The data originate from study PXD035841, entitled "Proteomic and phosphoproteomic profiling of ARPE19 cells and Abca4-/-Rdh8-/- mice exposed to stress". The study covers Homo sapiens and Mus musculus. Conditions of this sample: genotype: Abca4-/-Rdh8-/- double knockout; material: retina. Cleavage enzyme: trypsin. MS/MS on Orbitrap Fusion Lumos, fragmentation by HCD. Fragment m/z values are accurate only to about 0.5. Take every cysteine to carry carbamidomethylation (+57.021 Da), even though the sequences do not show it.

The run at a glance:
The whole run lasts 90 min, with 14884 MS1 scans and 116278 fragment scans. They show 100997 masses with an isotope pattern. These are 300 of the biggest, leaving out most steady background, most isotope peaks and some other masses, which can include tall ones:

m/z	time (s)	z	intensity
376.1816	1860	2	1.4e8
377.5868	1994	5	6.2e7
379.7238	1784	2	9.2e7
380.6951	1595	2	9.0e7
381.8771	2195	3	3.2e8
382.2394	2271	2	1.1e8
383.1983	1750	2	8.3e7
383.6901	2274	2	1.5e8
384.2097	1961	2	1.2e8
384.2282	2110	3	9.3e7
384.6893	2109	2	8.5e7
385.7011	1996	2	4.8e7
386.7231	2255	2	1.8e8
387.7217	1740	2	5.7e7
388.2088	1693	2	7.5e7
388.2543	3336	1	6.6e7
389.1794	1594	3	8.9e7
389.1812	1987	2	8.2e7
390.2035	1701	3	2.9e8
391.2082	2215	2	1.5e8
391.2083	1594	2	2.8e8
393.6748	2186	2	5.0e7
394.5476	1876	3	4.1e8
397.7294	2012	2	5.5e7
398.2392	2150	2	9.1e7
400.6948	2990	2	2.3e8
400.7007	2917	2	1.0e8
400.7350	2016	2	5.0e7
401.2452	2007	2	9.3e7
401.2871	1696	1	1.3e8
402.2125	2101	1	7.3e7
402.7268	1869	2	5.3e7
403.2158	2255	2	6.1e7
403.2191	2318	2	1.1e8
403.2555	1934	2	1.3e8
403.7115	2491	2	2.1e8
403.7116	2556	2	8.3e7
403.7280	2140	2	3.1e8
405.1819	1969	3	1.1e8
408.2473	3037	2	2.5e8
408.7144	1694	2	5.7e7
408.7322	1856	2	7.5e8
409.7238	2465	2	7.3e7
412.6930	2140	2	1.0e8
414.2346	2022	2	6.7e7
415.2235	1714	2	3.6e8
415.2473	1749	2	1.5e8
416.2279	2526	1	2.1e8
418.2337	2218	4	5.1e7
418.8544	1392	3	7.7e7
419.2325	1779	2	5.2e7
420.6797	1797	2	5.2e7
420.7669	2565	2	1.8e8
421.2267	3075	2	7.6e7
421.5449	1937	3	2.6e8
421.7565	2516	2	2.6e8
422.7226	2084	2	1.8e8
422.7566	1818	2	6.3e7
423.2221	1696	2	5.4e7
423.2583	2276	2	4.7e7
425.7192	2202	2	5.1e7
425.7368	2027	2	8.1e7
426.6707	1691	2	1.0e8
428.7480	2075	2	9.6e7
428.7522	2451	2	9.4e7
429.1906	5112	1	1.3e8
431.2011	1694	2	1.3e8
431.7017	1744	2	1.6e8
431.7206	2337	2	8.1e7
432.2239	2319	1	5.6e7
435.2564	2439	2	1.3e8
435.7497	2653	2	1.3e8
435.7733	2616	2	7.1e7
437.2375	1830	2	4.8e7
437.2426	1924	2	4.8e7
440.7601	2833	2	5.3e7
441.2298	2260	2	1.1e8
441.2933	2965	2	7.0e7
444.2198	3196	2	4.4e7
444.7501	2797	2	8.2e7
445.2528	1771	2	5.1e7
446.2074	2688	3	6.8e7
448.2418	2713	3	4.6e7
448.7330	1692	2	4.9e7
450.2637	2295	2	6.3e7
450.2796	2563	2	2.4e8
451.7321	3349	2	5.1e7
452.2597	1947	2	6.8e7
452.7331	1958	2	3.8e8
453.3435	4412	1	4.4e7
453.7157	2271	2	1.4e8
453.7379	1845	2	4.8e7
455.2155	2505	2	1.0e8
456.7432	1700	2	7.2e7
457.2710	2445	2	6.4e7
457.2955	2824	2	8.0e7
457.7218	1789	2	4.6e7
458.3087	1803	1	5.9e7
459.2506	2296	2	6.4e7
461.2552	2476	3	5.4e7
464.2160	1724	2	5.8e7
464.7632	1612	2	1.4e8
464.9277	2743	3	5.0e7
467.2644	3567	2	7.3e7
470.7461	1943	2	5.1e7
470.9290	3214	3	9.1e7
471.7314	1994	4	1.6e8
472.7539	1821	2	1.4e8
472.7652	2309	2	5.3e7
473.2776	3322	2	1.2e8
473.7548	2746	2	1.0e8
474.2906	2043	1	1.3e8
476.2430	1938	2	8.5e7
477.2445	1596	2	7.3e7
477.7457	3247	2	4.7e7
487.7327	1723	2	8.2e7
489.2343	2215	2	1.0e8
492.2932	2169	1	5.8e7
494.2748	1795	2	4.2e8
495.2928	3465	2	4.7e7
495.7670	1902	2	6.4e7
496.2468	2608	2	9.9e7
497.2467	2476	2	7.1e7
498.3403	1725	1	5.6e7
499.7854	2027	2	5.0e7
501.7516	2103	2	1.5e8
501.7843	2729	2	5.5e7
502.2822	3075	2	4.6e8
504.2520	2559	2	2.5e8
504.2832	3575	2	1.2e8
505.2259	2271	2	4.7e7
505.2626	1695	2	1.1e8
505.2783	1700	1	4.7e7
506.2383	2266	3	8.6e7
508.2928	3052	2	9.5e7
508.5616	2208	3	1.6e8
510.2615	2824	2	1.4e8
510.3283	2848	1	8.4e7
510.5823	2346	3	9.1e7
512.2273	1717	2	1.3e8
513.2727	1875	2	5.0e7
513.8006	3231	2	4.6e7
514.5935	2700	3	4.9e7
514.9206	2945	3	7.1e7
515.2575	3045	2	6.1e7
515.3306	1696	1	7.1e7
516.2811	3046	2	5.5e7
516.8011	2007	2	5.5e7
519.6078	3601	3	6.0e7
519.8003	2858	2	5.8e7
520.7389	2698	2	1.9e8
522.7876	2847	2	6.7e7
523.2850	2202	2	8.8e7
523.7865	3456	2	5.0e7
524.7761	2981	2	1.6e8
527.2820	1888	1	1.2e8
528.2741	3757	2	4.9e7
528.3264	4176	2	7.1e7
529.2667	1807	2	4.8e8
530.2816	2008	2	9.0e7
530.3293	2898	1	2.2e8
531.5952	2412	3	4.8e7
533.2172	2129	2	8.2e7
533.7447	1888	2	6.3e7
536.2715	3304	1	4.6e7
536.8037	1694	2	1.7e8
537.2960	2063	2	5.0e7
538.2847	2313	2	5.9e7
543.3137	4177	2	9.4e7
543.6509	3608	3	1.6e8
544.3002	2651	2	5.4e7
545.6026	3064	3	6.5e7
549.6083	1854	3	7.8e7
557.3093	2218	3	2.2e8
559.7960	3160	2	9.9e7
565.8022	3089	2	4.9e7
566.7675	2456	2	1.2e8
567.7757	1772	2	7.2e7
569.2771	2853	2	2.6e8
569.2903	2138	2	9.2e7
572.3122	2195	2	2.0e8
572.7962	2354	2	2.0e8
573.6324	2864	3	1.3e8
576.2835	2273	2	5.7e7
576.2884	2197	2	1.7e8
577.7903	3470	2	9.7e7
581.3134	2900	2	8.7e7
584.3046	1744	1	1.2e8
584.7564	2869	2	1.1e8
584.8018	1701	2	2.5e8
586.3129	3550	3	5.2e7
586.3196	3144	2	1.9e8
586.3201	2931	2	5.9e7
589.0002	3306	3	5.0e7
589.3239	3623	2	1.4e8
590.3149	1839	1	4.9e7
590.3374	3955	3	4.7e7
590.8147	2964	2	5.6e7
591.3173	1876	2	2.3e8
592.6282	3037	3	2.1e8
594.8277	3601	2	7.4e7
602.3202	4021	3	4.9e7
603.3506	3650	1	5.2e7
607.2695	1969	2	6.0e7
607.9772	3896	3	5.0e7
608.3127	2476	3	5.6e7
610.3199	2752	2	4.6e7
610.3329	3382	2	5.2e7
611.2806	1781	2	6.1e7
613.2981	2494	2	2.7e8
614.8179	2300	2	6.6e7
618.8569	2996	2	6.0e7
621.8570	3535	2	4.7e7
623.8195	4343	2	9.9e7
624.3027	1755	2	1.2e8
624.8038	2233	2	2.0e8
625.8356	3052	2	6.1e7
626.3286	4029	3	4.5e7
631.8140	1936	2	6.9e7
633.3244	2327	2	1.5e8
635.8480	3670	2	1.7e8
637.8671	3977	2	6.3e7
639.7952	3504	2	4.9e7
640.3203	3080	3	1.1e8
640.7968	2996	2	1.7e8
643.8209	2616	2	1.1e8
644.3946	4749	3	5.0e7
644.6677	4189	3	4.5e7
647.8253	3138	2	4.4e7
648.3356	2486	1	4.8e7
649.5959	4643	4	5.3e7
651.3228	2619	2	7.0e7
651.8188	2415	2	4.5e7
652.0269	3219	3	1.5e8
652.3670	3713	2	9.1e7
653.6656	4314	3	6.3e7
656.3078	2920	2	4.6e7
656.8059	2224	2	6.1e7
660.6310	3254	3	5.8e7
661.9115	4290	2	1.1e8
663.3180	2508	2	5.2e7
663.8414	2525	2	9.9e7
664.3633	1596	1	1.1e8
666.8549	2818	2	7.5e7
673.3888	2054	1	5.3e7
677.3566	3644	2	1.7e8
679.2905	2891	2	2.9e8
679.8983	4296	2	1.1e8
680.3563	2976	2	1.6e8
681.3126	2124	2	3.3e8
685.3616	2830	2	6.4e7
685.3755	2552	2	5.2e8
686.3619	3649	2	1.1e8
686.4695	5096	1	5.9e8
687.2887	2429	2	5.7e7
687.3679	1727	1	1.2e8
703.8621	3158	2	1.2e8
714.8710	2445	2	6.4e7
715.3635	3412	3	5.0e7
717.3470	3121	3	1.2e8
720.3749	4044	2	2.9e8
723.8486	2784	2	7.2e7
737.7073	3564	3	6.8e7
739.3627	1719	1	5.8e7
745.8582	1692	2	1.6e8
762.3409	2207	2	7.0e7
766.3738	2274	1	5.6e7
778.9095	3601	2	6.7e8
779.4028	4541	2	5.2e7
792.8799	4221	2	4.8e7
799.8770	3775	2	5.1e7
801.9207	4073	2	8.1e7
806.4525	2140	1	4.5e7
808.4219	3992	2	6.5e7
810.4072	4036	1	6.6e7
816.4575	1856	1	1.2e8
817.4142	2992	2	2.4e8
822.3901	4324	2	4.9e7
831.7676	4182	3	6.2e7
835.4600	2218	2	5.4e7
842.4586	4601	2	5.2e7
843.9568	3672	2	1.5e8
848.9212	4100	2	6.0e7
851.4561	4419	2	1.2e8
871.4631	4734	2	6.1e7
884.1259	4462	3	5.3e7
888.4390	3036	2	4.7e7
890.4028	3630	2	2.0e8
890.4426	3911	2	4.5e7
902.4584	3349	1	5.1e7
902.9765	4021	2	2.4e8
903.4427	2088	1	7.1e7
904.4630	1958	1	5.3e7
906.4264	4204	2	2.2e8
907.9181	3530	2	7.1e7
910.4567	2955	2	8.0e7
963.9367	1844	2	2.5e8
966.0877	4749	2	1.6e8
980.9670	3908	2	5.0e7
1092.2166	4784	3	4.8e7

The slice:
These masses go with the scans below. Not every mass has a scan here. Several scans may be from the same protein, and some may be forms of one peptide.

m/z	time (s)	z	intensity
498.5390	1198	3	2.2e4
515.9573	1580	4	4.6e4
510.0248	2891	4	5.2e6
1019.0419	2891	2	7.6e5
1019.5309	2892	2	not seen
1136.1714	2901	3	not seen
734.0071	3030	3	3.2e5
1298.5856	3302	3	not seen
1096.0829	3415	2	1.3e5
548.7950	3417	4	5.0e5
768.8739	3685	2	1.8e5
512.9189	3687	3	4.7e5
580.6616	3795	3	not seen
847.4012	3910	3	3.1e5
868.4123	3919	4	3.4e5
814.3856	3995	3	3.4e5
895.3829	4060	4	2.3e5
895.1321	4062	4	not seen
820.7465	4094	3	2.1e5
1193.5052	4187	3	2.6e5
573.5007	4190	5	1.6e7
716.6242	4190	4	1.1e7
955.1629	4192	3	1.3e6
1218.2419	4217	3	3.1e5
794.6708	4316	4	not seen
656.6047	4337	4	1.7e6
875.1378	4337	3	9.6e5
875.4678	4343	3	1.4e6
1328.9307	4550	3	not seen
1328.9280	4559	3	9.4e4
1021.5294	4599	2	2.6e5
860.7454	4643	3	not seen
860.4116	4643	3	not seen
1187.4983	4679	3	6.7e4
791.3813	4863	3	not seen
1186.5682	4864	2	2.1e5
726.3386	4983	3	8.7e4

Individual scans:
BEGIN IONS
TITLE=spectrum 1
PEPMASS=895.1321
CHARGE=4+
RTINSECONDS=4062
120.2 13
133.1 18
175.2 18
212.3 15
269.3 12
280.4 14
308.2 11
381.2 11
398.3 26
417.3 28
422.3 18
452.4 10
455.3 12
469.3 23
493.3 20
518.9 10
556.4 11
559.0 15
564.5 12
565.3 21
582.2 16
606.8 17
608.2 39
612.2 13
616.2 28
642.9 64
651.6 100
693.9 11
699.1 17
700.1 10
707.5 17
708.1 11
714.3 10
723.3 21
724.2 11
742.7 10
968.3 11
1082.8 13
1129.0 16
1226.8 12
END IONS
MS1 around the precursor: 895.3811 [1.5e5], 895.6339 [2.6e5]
Peptide candidates: {"QTFTGHESDINAICFFPNGEAICTGSDDASCR": "high"}
Protein: Guanine nucleotide-binding protein G(I)/G(S)/G(T) subunit beta-3 (Gnb3, Q61011)
Fragment assignments:
mz,ion
175.2,y1 +R
422.3,y3 +SC
493.3,y4 +A
608.2,y5 +D
723.3,y6 +D
1082.8,y19++
559.0,b10++
651.6,b12++ +NA
708.1,b13++ +I
120.2,Imm-F
724.2,y6 isotope

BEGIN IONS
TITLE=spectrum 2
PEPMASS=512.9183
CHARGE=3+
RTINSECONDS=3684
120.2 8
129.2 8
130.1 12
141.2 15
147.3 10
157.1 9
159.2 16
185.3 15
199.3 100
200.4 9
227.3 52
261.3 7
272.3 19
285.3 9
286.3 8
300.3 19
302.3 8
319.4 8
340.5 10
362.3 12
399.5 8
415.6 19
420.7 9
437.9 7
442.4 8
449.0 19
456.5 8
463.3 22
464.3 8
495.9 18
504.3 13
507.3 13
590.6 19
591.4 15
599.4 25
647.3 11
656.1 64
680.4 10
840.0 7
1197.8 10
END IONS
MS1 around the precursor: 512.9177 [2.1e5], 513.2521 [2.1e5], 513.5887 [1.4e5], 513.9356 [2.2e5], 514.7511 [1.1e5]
Peptide candidates: {"MAHNAGAAAAAGTHSAK": "high"}
Protein: AT-rich interactive domain-containing protein 1B (ARID1B, Q8NFD5, Homo sapiens)
Fragment assignments:
mz,ion
147.3,y1 +K
442.4,y4 +HSA
319.4,y11+++
362.3,y13+++ +AG
1197.8,y14 +N
599.4,y14++
340.5,b3 +MAH
129.2,y1-H2O
130.1,y1-NH3
590.6,y14-H2O++
185.3,b2-H2O

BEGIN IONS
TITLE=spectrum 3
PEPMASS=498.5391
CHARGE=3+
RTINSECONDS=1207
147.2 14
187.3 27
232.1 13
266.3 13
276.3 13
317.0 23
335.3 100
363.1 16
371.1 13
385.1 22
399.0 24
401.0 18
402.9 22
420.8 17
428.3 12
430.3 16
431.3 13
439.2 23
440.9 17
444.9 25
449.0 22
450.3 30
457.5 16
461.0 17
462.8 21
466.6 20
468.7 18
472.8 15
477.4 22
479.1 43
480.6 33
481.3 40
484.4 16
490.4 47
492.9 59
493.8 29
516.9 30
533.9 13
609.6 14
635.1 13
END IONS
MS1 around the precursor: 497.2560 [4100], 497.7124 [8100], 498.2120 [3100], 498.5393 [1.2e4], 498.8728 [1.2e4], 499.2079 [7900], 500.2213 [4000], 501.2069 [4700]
Peptide candidates: {"KHNM[Oxidation]CGDTEEEK": "high"}
Protein: Glutathione S-transferase Mu 5 (Gstm5, P48774)
Fragment assignments:
mz,ion
147.2,y1 +K
276.3,y2 +E
484.4,y8++
266.3,b2 +KH
430.3,b7++
480.6,b8++ +T
609.6,b10++ +EE
492.9,parent-H2O+++

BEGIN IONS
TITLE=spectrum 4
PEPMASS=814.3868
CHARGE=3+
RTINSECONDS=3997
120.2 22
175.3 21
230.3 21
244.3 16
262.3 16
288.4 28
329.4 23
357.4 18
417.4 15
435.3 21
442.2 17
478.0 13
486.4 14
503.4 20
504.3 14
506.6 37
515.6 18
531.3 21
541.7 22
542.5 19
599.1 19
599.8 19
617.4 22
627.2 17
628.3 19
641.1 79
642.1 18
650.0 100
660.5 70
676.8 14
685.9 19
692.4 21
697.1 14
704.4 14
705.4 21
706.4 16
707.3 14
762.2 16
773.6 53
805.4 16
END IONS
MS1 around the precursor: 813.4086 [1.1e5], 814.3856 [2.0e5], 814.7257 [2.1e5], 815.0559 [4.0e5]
Peptide candidates: {"HNHDLSSYQDTIQQLENELR selected as M+1": "moderate", "HNHDLSSYQDTIQQ[Deamidated]LENELR": "very low"}
Protein: Neurofilament medium polypeptide (Nefm, P08553), if the peptide is right
Fragment assignments for the first candidate:
mz,ion
175.3,y1 +R
288.4,y2 +L
417.4,y3 +E
531.3,y4 +N
660.5,y5 +E
773.6,y6 +L
515.6,y8++ +QQ
617.4,b5
704.4,b6 +S
478.0,b8++ +SY
650.0,b11++ +QDT
641.1,b11-H2O++

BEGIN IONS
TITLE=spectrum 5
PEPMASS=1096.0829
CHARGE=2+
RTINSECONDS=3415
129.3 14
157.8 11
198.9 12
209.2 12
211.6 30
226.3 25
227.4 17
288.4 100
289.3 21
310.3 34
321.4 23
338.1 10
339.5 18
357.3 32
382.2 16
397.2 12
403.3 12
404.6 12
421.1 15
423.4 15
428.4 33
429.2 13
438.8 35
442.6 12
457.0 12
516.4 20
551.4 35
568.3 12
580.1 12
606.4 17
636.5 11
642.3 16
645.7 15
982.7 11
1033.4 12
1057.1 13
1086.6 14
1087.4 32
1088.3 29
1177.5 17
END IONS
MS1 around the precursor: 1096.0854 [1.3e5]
Peptide candidates: {"KPLVLCGDLNVAHEEIDLR": "very high"}
Protein: DNA repair nuclease/redox regulator APEX1 (Apex1, P28352)
Fragment assignments:
mz,ion
288.4,y2 +LR
403.3,y3 +D
516.4,y4 +I
645.7,y5 +E
982.7,y8 +AHE
226.3,b2 +KP
339.5,b3 +L
438.8,b4 +V
551.4,b5 +L
209.2,b2-NH3
321.4,b3-H2O
1087.4,parent-H2O++

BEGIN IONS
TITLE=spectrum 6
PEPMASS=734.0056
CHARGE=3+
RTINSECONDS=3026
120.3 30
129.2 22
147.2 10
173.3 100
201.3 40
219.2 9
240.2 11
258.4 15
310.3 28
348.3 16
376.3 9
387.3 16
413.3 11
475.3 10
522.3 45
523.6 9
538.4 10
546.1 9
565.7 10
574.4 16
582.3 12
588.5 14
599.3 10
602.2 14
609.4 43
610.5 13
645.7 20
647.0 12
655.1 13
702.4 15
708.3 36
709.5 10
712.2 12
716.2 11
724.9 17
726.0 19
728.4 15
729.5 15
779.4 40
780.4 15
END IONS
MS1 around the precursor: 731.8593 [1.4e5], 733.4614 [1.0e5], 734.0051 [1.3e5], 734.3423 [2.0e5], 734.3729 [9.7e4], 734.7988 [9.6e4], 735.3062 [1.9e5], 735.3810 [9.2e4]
Peptide candidates: {"TVFVGHTGDCM[Oxidation]SLAVSPDYK": "very high"}
Protein: Guanine nucleotide-binding protein G(I)/G(S)/G(T) subunit beta-3 (Gnb3, Q61011)
Fragment assignments:
mz,ion
147.2,y1 +K
310.3,y2 +Y
522.3,y4 +PD
609.4,y5 +S
708.3,y6 +V
779.4,y7 +A
201.3,b2 +TV
348.3,b3 +F
655.1,b12++
173.3,a2
728.4,parent-H2O+++
120.3,Imm-F
610.5,y5 isotope

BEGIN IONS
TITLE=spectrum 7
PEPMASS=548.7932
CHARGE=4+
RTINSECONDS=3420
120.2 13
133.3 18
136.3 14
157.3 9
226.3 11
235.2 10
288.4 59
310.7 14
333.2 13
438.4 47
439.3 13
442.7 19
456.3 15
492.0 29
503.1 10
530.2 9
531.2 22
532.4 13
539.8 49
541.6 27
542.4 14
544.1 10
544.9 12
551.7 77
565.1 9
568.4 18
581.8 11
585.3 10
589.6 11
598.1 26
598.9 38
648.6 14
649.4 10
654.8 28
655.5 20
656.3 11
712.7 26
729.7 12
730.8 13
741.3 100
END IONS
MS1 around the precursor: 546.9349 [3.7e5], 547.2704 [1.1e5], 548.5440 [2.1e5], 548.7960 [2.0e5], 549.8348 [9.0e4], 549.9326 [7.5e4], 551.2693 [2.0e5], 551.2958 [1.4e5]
Compared with scan 5, this peptide measures about 0.99 Da heavier. The peaks in common include scan 5's b2, b4, b5 and y2.
Peptide candidates: {"KPLVLCGDLN[Deamidated]VAHEEIDLR": "low", "KPLVLCGDLNVAHEEIDLR selected as M+1": "very low"}
The extra dalton could be deamidation or an isotope peak.
Protein: DNA repair nuclease/redox regulator APEX1 (Apex1, P28352)
Fragment assignments for the first candidate:
mz,ion
288.4,y2 +LR
456.3,y7++
492.0,y8++ +A
541.6,y9++ +V
598.9,y10++ +N[Deamidated]
655.5,y11++ +L
741.3,y13++ +GD
226.3,b2 +KP
438.4,b4 +LV
551.7,b5 +L
442.7,b8++ +CGD
157.3,y1-H2O
439.3,b4 isotope

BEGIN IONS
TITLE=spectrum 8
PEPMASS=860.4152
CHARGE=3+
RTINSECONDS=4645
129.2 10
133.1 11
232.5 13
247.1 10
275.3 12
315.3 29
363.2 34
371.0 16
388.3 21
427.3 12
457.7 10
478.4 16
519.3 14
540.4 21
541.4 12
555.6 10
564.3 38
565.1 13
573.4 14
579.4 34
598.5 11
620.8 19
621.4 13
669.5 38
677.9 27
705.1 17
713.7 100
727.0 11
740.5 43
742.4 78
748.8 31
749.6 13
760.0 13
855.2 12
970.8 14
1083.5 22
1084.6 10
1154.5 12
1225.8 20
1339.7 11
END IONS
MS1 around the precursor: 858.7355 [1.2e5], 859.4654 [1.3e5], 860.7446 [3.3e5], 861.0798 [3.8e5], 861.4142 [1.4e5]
Peptide candidates: {"KADPQEAINCLNAAIDIYTDMGR": "very high"}
Protein: Beta-soluble NSF attachment protein (Napb, P28663)
Fragment assignments:
mz,ion
232.5,y2 +GR
363.2,y3 +M
478.4,y4 +D
579.4,y5 +T
742.4,y6 +Y
970.8,y8 +DI
1083.5,y9 +I
1154.5,y10 +A
1225.8,y11 +A
1339.7,y12 +N
727.0,y13++ +L
315.3,b3 +KAD
540.4,b5 +PQ
669.5,b6 +E
740.5,b7 +A
371.0,b7++
427.3,b8++ +I
564.3,b10++ +NC
620.8,b11++ +L
677.9,b12++ +N
713.7,b13++ +A
748.8,b14++ +A

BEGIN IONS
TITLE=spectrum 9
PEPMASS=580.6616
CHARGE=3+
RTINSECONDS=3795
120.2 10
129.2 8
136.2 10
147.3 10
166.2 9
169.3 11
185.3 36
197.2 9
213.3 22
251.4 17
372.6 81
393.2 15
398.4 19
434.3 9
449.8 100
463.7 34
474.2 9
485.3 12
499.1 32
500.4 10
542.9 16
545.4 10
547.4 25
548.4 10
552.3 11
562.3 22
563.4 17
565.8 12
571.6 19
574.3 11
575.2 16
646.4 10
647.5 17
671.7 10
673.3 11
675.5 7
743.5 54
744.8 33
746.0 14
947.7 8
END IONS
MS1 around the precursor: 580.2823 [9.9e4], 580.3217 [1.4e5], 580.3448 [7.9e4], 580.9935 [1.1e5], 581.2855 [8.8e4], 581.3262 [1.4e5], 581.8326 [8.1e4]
Peptide candidates: {"ILDKVSSPRENEKPK": "high"}
Protein: DNA polymerase theta (Polq, Q8CGS6)
Fragment assignments:
mz,ion
147.3,y1 +K
251.4,y4++ +EKP
744.8,y6 +EN
542.9,y9++ +SPR
743.5,b7
499.1,b9++ +PR
372.6,y3 or b7++

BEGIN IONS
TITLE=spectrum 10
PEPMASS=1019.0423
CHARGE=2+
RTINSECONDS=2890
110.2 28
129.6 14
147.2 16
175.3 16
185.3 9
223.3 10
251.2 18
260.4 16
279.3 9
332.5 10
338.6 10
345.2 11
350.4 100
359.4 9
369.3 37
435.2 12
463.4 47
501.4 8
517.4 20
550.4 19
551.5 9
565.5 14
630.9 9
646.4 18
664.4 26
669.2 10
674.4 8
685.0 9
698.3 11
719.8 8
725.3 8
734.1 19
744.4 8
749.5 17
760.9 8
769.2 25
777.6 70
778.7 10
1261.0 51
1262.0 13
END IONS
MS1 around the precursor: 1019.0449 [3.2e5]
Peptide candidates: {"VIHLSNLPHSGYSDSAVLK": "very high"}
Protein: Matrin-3 (Matr3, Q8K310)
Fragment assignments:
mz,ion
147.2,y1 +K
260.4,y2 +L
359.4,y3 +V
517.4,y5 +SA
1261.0,y12
630.9,y12++
744.4,y14++ +NL
350.4,b3 +VIH
463.4,b4 +L
550.4,b5 +S
664.4,b6 +N
777.6,b7 +L
646.4,b6-H2O
185.3,a2
749.5,a7
110.2,Imm-H
551.5,b5 isotope
778.7,b7 isotope
1262.0,y12 isotope

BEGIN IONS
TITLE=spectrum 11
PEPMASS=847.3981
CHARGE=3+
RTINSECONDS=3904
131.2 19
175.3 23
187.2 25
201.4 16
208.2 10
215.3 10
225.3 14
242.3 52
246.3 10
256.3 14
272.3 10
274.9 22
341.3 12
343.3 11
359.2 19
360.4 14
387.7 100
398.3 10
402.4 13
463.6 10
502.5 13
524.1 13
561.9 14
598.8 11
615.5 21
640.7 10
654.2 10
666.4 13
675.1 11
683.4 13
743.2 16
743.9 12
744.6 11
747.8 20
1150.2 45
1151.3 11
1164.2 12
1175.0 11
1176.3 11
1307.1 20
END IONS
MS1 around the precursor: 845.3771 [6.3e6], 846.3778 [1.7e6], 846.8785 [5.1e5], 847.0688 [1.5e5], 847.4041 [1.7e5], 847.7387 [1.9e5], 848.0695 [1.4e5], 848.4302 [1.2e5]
Peptide candidates: {"LQCSLDAHEICLQ[Deamidated]DIQLDPDR": "low", "LQCSLDAHEICLQDIQ[Deamidated]LDPDR": "very low"}
Positional isomers that this scan does not fully resolve.
Protein: GA-binding protein alpha chain (Gabpa, Q00422), if the peptide is right
Fragment assignments for the first candidate:
mz,ion
175.3,y1 +R
387.7,y3 +PD
502.5,y4 +D
615.5,y5 +L
1150.2,y19++
242.3,b2 +LQ
402.4,b3 +C
463.6,b8++
272.3,y2-H2O
225.3,b2-NH3

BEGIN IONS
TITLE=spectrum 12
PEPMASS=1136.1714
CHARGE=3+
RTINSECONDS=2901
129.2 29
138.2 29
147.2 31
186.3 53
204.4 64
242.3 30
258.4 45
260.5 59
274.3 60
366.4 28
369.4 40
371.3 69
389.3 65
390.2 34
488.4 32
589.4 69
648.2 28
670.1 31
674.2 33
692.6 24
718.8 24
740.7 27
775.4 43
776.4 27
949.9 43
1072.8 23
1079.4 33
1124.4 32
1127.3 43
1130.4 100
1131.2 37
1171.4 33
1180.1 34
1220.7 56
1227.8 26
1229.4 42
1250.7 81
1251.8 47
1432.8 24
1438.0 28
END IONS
Peptide candidates: {"GQDNQDSSHQESSLQQEAGEDSVSSGETVELK selected as M+1": "moderate", "GQDNQDSSHQ[Deamidated]ESSLQQEAGEDSVSSGETVELK": "very low"}
Protein: Oxidation resistance protein 1 (Oxr1, Q4KMM3), if the peptide is right
Fragment assignments for the first candidate:
mz,ion
147.2,y1 +K
260.5,y2 +L
389.3,y3 +E
488.4,y4 +V
589.4,y5 +T
775.4,y7 +GE
1250.7,y12
186.3,b2 +GQ
949.9,b17++
1229.4,b23++
129.2,y1-H2O
242.3,y2-H2O
1079.4,b10-H2O
718.8,y14++ or y6
776.4,y7 isotope
1251.8,y12 isotope

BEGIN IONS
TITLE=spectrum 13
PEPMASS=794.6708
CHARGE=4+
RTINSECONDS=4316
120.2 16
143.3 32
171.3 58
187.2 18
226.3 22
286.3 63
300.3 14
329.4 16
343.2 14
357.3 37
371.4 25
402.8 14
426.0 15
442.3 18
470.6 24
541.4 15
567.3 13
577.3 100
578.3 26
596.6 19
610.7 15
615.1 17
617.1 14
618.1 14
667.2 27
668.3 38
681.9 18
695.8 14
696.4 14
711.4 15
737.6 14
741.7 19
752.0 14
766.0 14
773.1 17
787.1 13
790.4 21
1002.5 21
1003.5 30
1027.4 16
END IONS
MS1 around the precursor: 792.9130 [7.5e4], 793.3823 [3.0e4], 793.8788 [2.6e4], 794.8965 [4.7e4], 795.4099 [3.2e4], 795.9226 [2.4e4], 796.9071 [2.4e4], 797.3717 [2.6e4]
Peptide candidates: {"VADALANAAGHLDDLPGALSALSDLHAHK[Carbamyl]LR": "high"}
Protein: Alpha globin 1 (Hba-a1, Q91VB8)
Fragment assignments:
mz,ion
596.6,y4
617.1,y10++
696.4,y12++ +SA
577.3,y16+++
615.1,y17+++ +L
171.3,b2 +VA
286.3,b3 +D
357.3,b4 +A
541.4,b6 +LA
610.7,b13++
668.3,b14++ +D
773.1,b16++ +LP
143.3,a2
329.4,a4
442.3,y3-NH3 or a5
790.4,parent-H2O++++

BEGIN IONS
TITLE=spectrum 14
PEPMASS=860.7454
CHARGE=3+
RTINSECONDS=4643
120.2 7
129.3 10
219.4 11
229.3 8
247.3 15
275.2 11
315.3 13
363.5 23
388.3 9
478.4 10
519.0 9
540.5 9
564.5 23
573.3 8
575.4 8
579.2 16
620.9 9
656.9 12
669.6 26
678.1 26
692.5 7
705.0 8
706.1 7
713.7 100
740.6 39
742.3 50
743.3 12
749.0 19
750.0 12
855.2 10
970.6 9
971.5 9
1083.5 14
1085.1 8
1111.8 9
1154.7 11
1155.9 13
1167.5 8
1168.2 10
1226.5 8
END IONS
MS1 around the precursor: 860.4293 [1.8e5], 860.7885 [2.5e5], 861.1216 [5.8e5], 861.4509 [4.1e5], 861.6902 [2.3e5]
Peptide candidates: {"KADPQEAINCLNAAIDIYTDMGR selected as M+1": "low", "KADPQEAINCLN[Deamidated]AAIDIYTDMGR": "very low", "KADPQEAIN[Deamidated]CLNAAIDIYTDMGR": "very low"}
Protein: Beta-soluble NSF attachment protein (Napb, P28663)
Fragment assignments for the first candidate:
mz,ion
363.5,y3 +MGR
478.4,y4 +D
742.3,y6 +YT
970.6,y8 +DI
1083.5,y9 +I
1154.7,y10 +A
1226.5,y22++
315.3,b3 +KAD
540.5,b5 +PQ
740.6,b7 +EA
564.5,b10++ +INC
620.9,b11++ +L
678.1,b12++ +N
713.7,b13++ +A
749.0,b14++ +A
669.6,b6 or b12-NH3++
743.3,y6 isotope

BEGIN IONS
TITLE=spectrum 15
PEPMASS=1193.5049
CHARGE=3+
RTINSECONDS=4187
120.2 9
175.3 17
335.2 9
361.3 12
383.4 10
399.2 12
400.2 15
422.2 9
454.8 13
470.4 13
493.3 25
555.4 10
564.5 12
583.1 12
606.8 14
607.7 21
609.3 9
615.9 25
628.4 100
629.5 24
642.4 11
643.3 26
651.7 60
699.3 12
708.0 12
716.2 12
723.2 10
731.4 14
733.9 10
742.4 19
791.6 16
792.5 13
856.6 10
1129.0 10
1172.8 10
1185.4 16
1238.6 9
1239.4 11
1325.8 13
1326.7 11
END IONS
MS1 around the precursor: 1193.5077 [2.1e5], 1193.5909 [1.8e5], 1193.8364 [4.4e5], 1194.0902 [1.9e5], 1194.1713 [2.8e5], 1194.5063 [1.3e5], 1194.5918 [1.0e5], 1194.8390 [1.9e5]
Against scan 1, the neutral mass is about 0.99 Da heavier. The peaks in common include scan 1's b12++, b13++, y1, y3, y4 and y6.
Peptide candidates: {"QTFTGHESDINAICFFPN[Deamidated]GEAICTGSDDASCR": "low", "QTFTGHESDINAICFFPNGEAICTGSDDASCR selected as M+1": "very low", "QTFTGHESDIN[Deamidated]AICFFPNGEAICTGSDDASCR": "very low", "Q[Deamidated]TFTGHESDINAICFFPNGEAICTGSDDASCR": "very low"}
Protein: Guanine nucleotide-binding protein G(I)/G(S)/G(T) subunit beta-3 (Gnb3, Q61011), if the peptide is right
Fragment assignments for the first candidate:
mz,ion
175.3,y1 +R
335.2,y2 +C
422.2,y3 +S
493.3,y4 +A
723.2,y6 +DD
615.9,b11++
651.7,b12++ +A
708.0,b13++ +I
120.2,Imm-F

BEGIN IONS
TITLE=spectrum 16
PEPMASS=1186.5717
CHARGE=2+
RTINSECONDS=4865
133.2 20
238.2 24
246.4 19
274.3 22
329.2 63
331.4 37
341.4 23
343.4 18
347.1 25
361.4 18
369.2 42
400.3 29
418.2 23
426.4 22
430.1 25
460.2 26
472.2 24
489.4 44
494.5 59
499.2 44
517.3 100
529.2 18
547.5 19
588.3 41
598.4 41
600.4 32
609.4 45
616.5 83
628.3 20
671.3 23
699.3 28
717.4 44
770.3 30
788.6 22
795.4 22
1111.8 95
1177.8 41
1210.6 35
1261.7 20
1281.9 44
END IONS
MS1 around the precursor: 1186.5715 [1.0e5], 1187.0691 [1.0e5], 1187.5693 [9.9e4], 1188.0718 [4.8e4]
Peptide candidates: {"VSCLGVTADGMAVATGSWDSFLK": "very high"}
Protein: Guanine nucleotide-binding protein G(I)/G(S)/G(T) subunit beta-3 (Gnb3, Q61011)
Fragment assignments:
mz,ion
494.5,y4
609.4,y5 +D
795.4,y6 +W
1111.8,y10
1210.6,y11 +V
1281.9,y12 +A
347.1,b3 +VSC
460.2,b4 +L
517.3,b5 +G
616.5,b6 +V
717.4,b7 +T
788.6,b8 +A
1261.7,b13
329.2,b3-H2O
499.2,b5-H2O
598.4,b6-H2O
699.3,b7-H2O
770.3,b8-H2O
1177.8,parent-H2O++

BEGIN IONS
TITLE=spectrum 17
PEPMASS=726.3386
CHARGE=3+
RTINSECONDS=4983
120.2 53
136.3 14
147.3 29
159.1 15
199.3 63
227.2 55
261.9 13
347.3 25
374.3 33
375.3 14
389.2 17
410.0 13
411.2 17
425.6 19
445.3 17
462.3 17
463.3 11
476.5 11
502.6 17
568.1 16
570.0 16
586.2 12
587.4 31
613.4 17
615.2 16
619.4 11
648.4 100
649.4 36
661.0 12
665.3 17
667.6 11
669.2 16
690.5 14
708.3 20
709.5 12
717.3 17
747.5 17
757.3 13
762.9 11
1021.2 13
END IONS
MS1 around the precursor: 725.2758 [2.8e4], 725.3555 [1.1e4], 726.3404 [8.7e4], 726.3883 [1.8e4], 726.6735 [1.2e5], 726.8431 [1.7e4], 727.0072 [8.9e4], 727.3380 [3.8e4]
Peptide candidates: {"LLFAGYDDFNCNVWDSLK": "very high"}
Protein: Guanine nucleotide-binding protein G(I)/G(S)/G(T) subunit beta-3 (Gnb3, Q61011)
Fragment assignments:
mz,ion
147.3,y1 +K
347.3,y3 +SL
462.3,y4 +D
648.4,y5 +W
747.5,y6 +V
227.2,b2 +LL
374.3,b3 +F
665.3,b6 +AGY
690.5,y11-H2O++
570.0,b10-H2O++
199.3,a2
445.3,b4 or y4-NH3
120.2,Imm-F
136.3,Imm-Y
159.1,Imm-W
649.4,y5 isotope

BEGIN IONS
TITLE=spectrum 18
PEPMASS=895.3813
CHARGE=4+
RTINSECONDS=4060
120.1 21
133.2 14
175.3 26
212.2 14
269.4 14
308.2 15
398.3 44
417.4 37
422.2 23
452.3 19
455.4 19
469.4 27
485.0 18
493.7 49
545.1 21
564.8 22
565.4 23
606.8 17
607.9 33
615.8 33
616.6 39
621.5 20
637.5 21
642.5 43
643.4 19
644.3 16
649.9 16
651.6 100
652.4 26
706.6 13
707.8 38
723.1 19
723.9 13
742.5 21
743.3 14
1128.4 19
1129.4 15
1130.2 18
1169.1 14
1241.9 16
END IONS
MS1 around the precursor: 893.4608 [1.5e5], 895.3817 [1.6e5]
Peptide candidates: {"QTFTGHESDINAICFFPN[Deamidated]GEAICTGSDDASCR": "low", "QTFTGHESDINAICFFPNGEAICTGSDDASCR selected as M+1": "very low"}
The extra dalton could be deamidation or an isotope peak.
Protein: Guanine nucleotide-binding protein G(I)/G(S)/G(T) subunit beta-3 (Gnb3, Q61011), if the peptide is right
Fragment assignments for the first candidate:
mz,ion
175.3,y1 +R
422.2,y3 +SC
607.9,y5 +DA
723.1,y6 +D
485.0,y9++ +TGS
1128.4,y10 +C
564.8,y10++
621.5,y11++ +I
615.8,b11++
651.6,b12++ +A
707.8,b13++ +I
120.1,Imm-F
1129.4,y10 isotope

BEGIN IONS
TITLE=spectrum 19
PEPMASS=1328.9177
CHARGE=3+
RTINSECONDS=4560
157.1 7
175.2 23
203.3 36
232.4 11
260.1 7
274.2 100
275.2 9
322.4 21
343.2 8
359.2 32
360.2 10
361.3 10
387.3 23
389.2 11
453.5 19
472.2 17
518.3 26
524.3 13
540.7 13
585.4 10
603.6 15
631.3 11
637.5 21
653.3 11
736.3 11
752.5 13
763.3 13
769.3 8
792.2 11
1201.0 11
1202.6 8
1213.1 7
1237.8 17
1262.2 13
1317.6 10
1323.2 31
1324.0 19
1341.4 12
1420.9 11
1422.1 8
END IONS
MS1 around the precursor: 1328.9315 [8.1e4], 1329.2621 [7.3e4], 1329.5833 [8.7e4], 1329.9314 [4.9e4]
Peptide candidates: {"MAAISESNINLCGSHCGVSIGEDGPSQ[Deamidated]M[Oxidation]ALEDLAMFR": "very low", "MAAISESN[Deamidated]INLCGSHCGVSIGEDGPSQM[Oxidation]ALEDLAMFR": "very low", "MAAISESNIN[Deamidated]LCGSHCGVSIGEDGPSQM[Oxidation]ALEDLAMFR": "very low", "MAAISESNINLCGSHCGVSIGEDGPSQM[Oxidation]ALEDLAMFR selected as M+1": "very low"}
Protein: Transketolase (Tkt, P40142), if the peptide is right
Fragment assignments for the first candidate:
mz,ion
322.4,y2 +FR
453.5,y3 +M
524.3,y4 +A
637.5,y5 +L
752.5,y6 +D
792.2,y14++
1201.0,y22++
1341.4,y25++ +GSH
203.3,b2 +MA
274.2,b3 +A
387.3,b4 +I
603.6,b6 +SE
157.1,y1-H2O
585.4,b6-H2O
359.2,a4
175.2,y1 or a2

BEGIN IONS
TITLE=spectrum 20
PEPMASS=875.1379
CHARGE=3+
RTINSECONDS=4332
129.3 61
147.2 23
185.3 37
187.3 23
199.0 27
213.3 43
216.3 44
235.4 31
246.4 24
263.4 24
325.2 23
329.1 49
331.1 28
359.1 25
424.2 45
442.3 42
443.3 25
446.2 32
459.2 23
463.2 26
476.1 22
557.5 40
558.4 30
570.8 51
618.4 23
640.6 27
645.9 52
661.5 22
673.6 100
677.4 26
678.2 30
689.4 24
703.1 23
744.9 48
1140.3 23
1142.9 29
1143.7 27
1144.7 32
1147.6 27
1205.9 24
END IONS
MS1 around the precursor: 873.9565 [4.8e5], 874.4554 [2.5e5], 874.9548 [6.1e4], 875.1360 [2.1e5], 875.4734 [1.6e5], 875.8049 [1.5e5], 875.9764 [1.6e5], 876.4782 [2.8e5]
Peptide candidates: {"SKDDQVTVIGAGVTLHEALAAAESLK": "high"}
Protein: Transketolase (Tkt, P40142)
Fragment assignments:
mz,ion
147.2,y1 +K
618.4,y6
689.4,y7 +A
1147.6,y23++
216.3,b2 +SK
331.1,b3 +D
446.2,b4 +D
673.6,b6 +QV
645.9,b19+++
129.3,y1-H2O
459.2,y4-NH3
1143.7,a12
677.4,y13++ or b14-H2O++

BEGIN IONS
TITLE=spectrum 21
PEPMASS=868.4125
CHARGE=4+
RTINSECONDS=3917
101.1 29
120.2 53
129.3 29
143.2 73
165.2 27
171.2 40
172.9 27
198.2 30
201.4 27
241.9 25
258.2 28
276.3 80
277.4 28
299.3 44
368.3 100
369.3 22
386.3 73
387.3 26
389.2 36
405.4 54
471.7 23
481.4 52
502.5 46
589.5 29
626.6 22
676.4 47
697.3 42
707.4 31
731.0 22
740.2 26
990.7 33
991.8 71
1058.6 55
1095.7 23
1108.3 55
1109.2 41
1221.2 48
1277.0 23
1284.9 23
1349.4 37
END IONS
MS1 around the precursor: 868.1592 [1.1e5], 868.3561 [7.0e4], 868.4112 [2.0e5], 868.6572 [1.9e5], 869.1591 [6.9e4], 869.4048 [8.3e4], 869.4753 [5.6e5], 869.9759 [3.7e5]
Peptide candidates: {"GLQSIFQEQGMTESVHTWQDHGYLATYTNK selected as M+1": "high"}
Protein: Spermine synthase (Sms, P97355)
Fragment assignments:
mz,ion
626.6,y5
697.3,y6 +A
171.2,b2 +GL
299.3,b3 +Q
386.3,b4 +S
129.3,y1-H2O
368.3,b4-H2O
143.2,a2
120.2,Imm-F
387.3,b4 isotope

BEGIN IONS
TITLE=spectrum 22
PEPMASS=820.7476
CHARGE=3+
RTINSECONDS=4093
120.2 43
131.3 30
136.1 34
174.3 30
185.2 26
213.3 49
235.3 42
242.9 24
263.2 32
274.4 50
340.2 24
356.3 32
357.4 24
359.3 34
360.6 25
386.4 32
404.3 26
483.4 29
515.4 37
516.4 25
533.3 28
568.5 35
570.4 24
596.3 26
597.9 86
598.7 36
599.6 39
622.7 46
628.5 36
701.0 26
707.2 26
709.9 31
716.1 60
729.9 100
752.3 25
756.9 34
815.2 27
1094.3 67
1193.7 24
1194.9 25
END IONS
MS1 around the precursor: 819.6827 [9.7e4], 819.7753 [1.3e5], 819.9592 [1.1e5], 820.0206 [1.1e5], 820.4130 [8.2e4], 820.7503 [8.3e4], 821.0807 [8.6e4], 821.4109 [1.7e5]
Peptide candidates: no reliable match

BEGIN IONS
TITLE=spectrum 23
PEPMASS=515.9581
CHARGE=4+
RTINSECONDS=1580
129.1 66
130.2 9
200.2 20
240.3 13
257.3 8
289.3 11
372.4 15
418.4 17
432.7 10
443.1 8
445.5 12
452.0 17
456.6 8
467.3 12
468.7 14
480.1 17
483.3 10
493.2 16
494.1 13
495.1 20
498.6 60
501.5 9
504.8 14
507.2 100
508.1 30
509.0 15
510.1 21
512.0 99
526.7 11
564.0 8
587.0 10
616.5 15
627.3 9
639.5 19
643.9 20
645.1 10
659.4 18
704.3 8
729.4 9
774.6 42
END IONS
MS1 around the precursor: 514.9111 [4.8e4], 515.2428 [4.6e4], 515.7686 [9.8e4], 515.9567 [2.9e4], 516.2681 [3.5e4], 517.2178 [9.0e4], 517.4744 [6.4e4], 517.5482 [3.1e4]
Peptide candidates: not identified

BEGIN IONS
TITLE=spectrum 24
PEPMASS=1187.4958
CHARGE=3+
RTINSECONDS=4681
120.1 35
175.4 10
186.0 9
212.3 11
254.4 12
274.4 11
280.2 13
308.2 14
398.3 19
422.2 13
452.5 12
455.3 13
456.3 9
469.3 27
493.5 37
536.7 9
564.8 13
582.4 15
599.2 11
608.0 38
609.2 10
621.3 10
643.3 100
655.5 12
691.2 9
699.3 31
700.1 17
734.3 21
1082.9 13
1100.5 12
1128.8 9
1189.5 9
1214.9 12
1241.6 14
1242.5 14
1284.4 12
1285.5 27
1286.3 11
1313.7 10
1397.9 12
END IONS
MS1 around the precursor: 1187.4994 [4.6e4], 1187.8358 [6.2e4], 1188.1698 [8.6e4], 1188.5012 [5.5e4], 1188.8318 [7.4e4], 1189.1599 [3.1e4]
Against scan 1, this peptide measures about 17.03 Da lighter. Recurring here: scan 1's y1, y3, y4 and y19++. Shifted by that mass, divided by the ion's charge: that scan's b12++ to 643.3, b13++ to 699.3.
Peptide candidates: {"[Gln->pyro-Glu]-QTFTGHESDINAICFFPNGEAICTGSDDASCR": "high"}
Protein: Guanine nucleotide-binding protein G(I)/G(S)/G(T) subunit beta-3 (Gnb3, Q61011)
Fragment assignments:
mz,ion
175.4,y1 +R
422.2,y3 +SC
493.5,y4 +A
564.8,y10++
1241.6,y11 +I
621.3,y11++
1082.9,y19++
655.5,b6
1284.4,b12
643.3,b12++
1397.9,b13 +I
699.3,b13++
120.1,Imm-F
1242.5,y11 isotope

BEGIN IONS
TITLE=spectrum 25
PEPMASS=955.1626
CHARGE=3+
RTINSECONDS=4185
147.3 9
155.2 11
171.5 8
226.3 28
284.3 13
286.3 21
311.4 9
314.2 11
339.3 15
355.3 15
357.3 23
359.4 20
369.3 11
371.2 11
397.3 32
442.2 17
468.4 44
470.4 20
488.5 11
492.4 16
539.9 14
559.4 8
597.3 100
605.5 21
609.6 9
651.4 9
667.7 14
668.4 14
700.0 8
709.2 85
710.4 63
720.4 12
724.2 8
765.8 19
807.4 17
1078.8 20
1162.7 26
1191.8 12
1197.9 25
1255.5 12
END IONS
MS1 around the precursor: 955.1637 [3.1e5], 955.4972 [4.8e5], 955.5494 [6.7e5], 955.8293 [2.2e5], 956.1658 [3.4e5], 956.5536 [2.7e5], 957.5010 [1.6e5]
Compared with scan 13, the neutral mass is about 312.19 Da lighter. Recurring here: that scan's b3 and b4. Moved by the same mass, divided by the ion's charge: scan 13's y4 to 284.3 (y2 here), y12++ to 539.9 (y10++ here).
Peptide candidates: {"VADALANAAGHLDDLPGALSALSDLHAHK": "very high"}
Protein: Alpha globin 1 (Hba-a1, Q91VB8)
Fragment assignments:
mz,ion
147.3,y1 +K
284.3,y2 +H
355.3,y3 +A
492.4,y4 +H
605.5,y5 +L
720.4,y6 +D
807.4,y7 +S
1078.8,y10 +SAL
539.9,y10++
1191.8,y11 +L
709.2,y14++ +PGA
765.8,y15++ +L
1197.9,y24++
286.3,b3 +VAD
357.3,b4 +A
470.4,b5 +L
1255.5,b26++
700.0,y14-H2O++
339.3,b4-H2O

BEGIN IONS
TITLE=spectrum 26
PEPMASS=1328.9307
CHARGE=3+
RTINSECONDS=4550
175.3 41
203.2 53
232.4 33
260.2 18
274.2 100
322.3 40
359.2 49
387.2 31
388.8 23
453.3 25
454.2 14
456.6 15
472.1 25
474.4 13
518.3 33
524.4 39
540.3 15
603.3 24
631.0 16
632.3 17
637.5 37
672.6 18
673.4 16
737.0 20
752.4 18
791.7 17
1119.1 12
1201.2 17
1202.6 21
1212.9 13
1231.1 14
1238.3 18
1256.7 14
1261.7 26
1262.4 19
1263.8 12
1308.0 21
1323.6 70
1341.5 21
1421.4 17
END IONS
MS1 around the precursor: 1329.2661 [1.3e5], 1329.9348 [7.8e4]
Peptide candidates: {"MAAISESNINLCGSHCGVSIGEDGPSQM[Oxidation]ALEDLAMFR selected as M+1": "low", "MAAISESNINLCGSHCGVSIGEDGPSQ[Deamidated]M[Oxidation]ALEDLAMFR": "very low", "MAAISESNIN[Deamidated]LCGSHCGVSIGEDGPSQM[Oxidation]ALEDLAMFR": "very low", "MAAISESN[Deamidated]INLCGSHCGVSIGEDGPSQM[Oxidation]ALEDLAMFR": "very low"}
Protein: Transketolase (Tkt, P40142), if the peptide is right
Fragment assignments for the first candidate:
mz,ion
175.3,y1 +R
322.3,y2 +F
453.3,y3 +M
524.4,y4 +A
637.5,y5 +L
752.4,y6 +D
791.7,y14++
203.2,b2 +MA
274.2,b3 +A
387.2,b4 +I
474.4,b5 +S
603.3,b6 +E

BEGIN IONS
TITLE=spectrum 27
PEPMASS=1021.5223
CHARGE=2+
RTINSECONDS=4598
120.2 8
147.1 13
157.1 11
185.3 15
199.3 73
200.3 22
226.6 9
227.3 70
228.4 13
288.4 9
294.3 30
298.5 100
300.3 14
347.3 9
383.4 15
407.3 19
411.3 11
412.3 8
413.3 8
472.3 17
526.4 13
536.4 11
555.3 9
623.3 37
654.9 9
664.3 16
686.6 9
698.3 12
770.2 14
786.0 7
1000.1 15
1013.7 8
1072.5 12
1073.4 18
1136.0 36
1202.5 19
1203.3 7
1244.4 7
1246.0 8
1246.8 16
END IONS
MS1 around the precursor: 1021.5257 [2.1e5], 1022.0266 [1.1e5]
Peptide candidates: {"IIALDGDTK[Carbamyl]NSTFSEIFK": "low", "IIALDGDTK[Carbamyl]NSTFSELFK": "low"}
The sequence fits with Ile and with Leu.
Protein: Transketolase (Tkt, P40142)
Fragment assignments for the first candidate:
mz,ion
147.1,y1 +K
294.3,y2 +F
407.3,y3 +I
536.4,y4 +E
623.3,y5 +S
770.2,y6 +F
1072.5,y9 +NST
227.3,b2 +II
298.5,b3 +A
411.3,b4 +L
526.4,b5 +D
698.3,b7 +GD
199.3,a2
383.4,a4
555.3,a6
120.2,Imm-F

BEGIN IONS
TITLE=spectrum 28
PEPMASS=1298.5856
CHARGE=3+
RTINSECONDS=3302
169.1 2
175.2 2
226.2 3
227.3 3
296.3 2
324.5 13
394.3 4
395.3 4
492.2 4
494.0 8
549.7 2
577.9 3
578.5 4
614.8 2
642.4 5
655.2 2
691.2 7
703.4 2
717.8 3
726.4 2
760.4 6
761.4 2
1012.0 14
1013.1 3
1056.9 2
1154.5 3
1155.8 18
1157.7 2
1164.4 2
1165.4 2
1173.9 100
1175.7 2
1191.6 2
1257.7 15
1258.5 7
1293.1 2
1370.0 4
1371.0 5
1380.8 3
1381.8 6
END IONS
Peptide candidates: unassigned

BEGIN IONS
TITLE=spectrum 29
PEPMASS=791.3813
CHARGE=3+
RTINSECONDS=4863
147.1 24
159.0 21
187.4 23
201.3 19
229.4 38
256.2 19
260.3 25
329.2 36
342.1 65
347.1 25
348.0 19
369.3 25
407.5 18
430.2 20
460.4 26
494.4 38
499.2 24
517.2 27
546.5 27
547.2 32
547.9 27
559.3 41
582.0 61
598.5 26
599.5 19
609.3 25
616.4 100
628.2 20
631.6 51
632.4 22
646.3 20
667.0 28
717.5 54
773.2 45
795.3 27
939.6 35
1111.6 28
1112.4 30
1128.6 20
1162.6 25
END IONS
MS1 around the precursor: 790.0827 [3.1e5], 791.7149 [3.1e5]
Same neutral mass as scan 16, at another charge and at about the same time. The peaks in common include that scan's b3, b4, b5, b6, y4, y5, y6 and y10.
Peptide candidates: {"VSCLGVTADGMAVATGSWDSFLK": "very high"}
Protein: Guanine nucleotide-binding protein G(I)/G(S)/G(T) subunit beta-3 (Gnb3, Q61011)
Fragment assignments:
mz,ion
147.1,y1 +K
260.3,y2 +L
407.5,y3 +F
494.4,y4 +S
609.3,y5 +D
795.3,y6 +W
939.6,y8 +GS
1111.6,y10 +AT
187.4,b2 +VS
347.1,b3 +C
460.4,b4 +L
517.2,b5 +G
616.4,b6 +V
546.5,b11++
1162.6,b12 +A
582.0,b12++
631.6,b13++ +V
667.0,b14++ +A
329.2,b3-H2O
499.2,b5-H2O
598.5,b6-H2O
717.5,b15++ or b7
159.0,Imm-W

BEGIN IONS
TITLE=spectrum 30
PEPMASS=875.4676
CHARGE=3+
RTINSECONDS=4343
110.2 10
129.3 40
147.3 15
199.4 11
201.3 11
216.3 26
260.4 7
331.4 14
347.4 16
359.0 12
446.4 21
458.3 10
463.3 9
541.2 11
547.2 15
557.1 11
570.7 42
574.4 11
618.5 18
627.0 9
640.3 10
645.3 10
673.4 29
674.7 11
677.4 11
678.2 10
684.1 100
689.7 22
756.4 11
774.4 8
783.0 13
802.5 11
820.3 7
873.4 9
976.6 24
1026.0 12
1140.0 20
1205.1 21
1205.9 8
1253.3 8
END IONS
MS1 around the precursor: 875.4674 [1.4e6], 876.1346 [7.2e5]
Peptide candidates: {"SKDDQVTVIGAGVTLHEALAAAESLK selected as M+1": "low"}
Protein: Transketolase (Tkt, P40142), if the peptide is right
Fragment assignments:
mz,ion
147.3,y1 +K
260.4,y2 +L
347.4,y3 +S
618.5,y6 +AAE
689.7,y7 +A
802.5,y8 +L
570.7,y11++ +HEA
1026.0,y21++
684.1,y21+++
1205.1,y24++ +DDQ
216.3,b2 +SK
331.4,b3 +D
446.4,b4 +D
574.4,b5 +Q
673.4,b6 +V
774.4,b7 +T
129.3,y1-H2O
458.3,y4-H2O
199.4,b2-NH3
756.4,b7-H2O
627.0,y12++ or b13-H2O++
677.4,y13++ or b14-H2O++
873.4,b8 or y9
110.2,Imm-H

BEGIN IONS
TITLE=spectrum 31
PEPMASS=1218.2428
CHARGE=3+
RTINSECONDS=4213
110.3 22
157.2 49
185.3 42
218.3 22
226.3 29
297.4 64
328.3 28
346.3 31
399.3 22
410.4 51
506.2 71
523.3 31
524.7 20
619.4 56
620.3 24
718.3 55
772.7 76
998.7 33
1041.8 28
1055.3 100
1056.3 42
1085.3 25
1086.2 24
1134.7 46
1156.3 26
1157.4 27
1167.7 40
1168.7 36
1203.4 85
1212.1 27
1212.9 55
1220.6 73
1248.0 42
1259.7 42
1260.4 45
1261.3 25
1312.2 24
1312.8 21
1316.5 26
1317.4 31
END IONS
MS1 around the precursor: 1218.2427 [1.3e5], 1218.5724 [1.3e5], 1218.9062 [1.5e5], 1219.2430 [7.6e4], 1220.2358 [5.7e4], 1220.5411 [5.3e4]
Peptide candidates: {"AIVDCGFEHPSEVQHECIPQAILGMDVLCQAK selected as M+1": "moderate", "AIVDCGFEHPSEVQ[Deamidated]HECIPQAILGMDVLCQAK": "very low"}
The extra dalton could be deamidation or an isotope peak.
Protein: Spliceosome RNA helicase Ddx39b (Ddx39b, Q9Z1N5) (or a close relative)
Fragment assignments for the first candidate:
mz,ion
218.3,y2 +AK
346.3,y3 +Q
506.2,y4 +C
619.4,y5 +L
718.3,y6 +V
1134.7,y10
1248.0,y11 +I
772.7,y14++ +PQA
1312.2,y23++
1085.3,y28+++
185.3,b2 +AI
399.3,b4 +VD
998.7,b17++
1055.3,b18++ +I
1167.7,b20++ +PQ
1203.4,b21++ +A
1259.7,b22++ +I
1316.5,b23++ +L
328.3,y3-H2O
157.2,a2
1212.1,parent-H2O+++
110.3,Imm-H
620.3,y5 isotope

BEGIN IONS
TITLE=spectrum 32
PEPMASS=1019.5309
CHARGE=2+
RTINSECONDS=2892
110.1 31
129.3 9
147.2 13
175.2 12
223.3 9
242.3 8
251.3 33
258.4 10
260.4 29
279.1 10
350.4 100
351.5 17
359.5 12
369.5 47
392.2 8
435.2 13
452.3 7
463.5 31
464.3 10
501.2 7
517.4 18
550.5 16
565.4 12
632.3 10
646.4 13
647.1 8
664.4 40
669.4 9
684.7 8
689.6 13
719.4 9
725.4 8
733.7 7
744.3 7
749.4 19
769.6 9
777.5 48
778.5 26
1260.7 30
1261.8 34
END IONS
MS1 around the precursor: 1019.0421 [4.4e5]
Peptide candidates: {"VIHLSNLPHSGYSDSAVLK selected as M+1": "low", "VIHLSN[Deamidated]LPHSGYSDSAVLK": "very low"}
The extra dalton could be deamidation or an isotope peak.
Protein: Matrin-3 (Matr3, Q8K310), if the peptide is right
Fragment assignments for the first candidate:
mz,ion
147.2,y1 +K
260.4,y2 +L
359.5,y3 +V
517.4,y5 +SA
632.3,y6 +D
719.4,y7 +S
1260.7,y12
744.3,y14++ +NL
350.4,b3 +VIH
463.5,b4 +L
550.5,b5 +S
664.4,b6 +N
777.5,b7 +L
129.3,y1-H2O
242.3,y2-H2O
646.4,b6-H2O
110.1,Imm-H
351.5,b3 isotope
464.3,b4 isotope
778.5,b7 isotope

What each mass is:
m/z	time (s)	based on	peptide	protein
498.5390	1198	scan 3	KHNM[Oxidation]CGDTEEEK	Gstm5
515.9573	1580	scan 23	unknown	-
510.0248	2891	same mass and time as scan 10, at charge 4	VIHLSNLPHSGYSDSAVLK	Matr3
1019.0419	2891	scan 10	VIHLSNLPHSGYSDSAVLK	Matr3
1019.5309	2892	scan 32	VIHLSNLPHSGYSDSAVLK selected as M+1 (only a guess)	Matr3, if the peptide is right
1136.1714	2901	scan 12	GQDNQDSSHQESSLQQEAGEDSVSSGETVELK selected as M+1 (uncertain)	Oxr1, if the peptide is right
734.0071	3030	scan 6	TVFVGHTGDCM[Oxidation]SLAVSPDYK	Gnb3
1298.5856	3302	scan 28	unknown	-
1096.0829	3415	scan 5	KPLVLCGDLNVAHEEIDLR	Apex1
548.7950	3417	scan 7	KPLVLCGDLN[Deamidated]VAHEEIDLR (uncertain)	Apex1
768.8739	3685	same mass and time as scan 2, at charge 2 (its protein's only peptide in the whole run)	MAHNAGAAAAAGTHSAK	ARID1B (rests on one peptide)
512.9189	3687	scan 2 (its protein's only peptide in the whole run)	MAHNAGAAAAAGTHSAK	ARID1B (rests on one peptide)
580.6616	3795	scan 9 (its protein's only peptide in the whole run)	ILDKVSSPRENEKPK	Polq (rests on one peptide)
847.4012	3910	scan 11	LQCSLDAHEICLQ[Deamidated]DIQLDPDR (uncertain)	Gabpa, if the peptide is right
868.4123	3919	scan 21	GLQSIFQEQGMTESVHTWQDHGYLATYTNK selected as M+1	Sms
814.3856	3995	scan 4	HNHDLSSYQDTIQQLENELR selected as M+1 (uncertain)	Nefm, if the peptide is right
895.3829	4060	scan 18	QTFTGHESDINAICFFPN[Deamidated]GEAICTGSDDASCR (only a guess)	Gnb3, if the peptide is right
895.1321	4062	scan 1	QTFTGHESDINAICFFPNGEAICTGSDDASCR	Gnb3
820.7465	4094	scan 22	unknown	-
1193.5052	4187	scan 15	QTFTGHESDINAICFFPN[Deamidated]GEAICTGSDDASCR (uncertain)	Gnb3, if the peptide is right
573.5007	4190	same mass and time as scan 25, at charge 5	VADALANAAGHLDDLPGALSALSDLHAHK	Hba-a1
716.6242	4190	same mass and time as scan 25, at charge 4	VADALANAAGHLDDLPGALSALSDLHAHK	Hba-a1
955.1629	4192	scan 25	VADALANAAGHLDDLPGALSALSDLHAHK	Hba-a1
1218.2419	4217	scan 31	AIVDCGFEHPSEVQHECIPQAILGMDVLCQAK selected as M+1 (uncertain)	Ddx39b (or a close relative)
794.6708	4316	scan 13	VADALANAAGHLDDLPGALSALSDLHAHK[Carbamyl]LR	Hba-a1
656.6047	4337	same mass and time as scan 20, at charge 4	SKDDQVTVIGAGVTLHEALAAAESLK	Tkt
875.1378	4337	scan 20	SKDDQVTVIGAGVTLHEALAAAESLK	Tkt
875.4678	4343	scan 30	SKDDQVTVIGAGVTLHEALAAAESLK selected as M+1 (only a guess)	Tkt, if the peptide is right
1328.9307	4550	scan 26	MAAISESNINLCGSHCGVSIGEDGPSQM[Oxidation]ALEDLAMFR selected as M+1 (only a guess)	Tkt, if the peptide is right
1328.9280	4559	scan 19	MAAISESNINLCGSHCGVSIGEDGPSQ[Deamidated]M[Oxidation]ALEDLAMFR (only a guess)	Tkt, if the peptide is right
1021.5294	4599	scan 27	IIALDGDTK[Carbamyl]NSTFSEIFK (I or L uncertain)	Tkt
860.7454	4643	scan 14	KADPQEAINCLNAAIDIYTDMGR selected as M+1 (modification uncertain)	Napb
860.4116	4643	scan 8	KADPQEAINCLNAAIDIYTDMGR	Napb
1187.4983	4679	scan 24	[Gln->pyro-Glu]-QTFTGHESDINAICFFPNGEAICTGSDDASCR	Gnb3
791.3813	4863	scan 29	VSCLGVTADGMAVATGSWDSFLK	Gnb3
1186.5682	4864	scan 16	VSCLGVTADGMAVATGSWDSFLK	Gnb3
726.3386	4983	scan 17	LLFAGYDDFNCNVWDSLK	Gnb3

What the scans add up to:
- Scans 1, 6, 16, 17, 24 and 29: 4 peptides of Guanine nucleotide-binding protein G(I)/G(S)/G(T) subunit beta-3 (Gnb3, Q61011). These scans cover residues 178-197, 220-251, 284-301 and 315-337 of its 340 residues. Scans 15 and 18 may belong here too.
- Scans 13 and 25: 2 peptides of Alpha globin 1 (Hba-a1, Q91VB8). These scans cover residues 63-93 of its 142 residues.
- Scans 20 and 27: 2 peptides of Transketolase (Tkt, P40142). These scans cover residues 335-352 and 498-523 of its 623 residues. Scans 19, 26 and 30 may belong here too.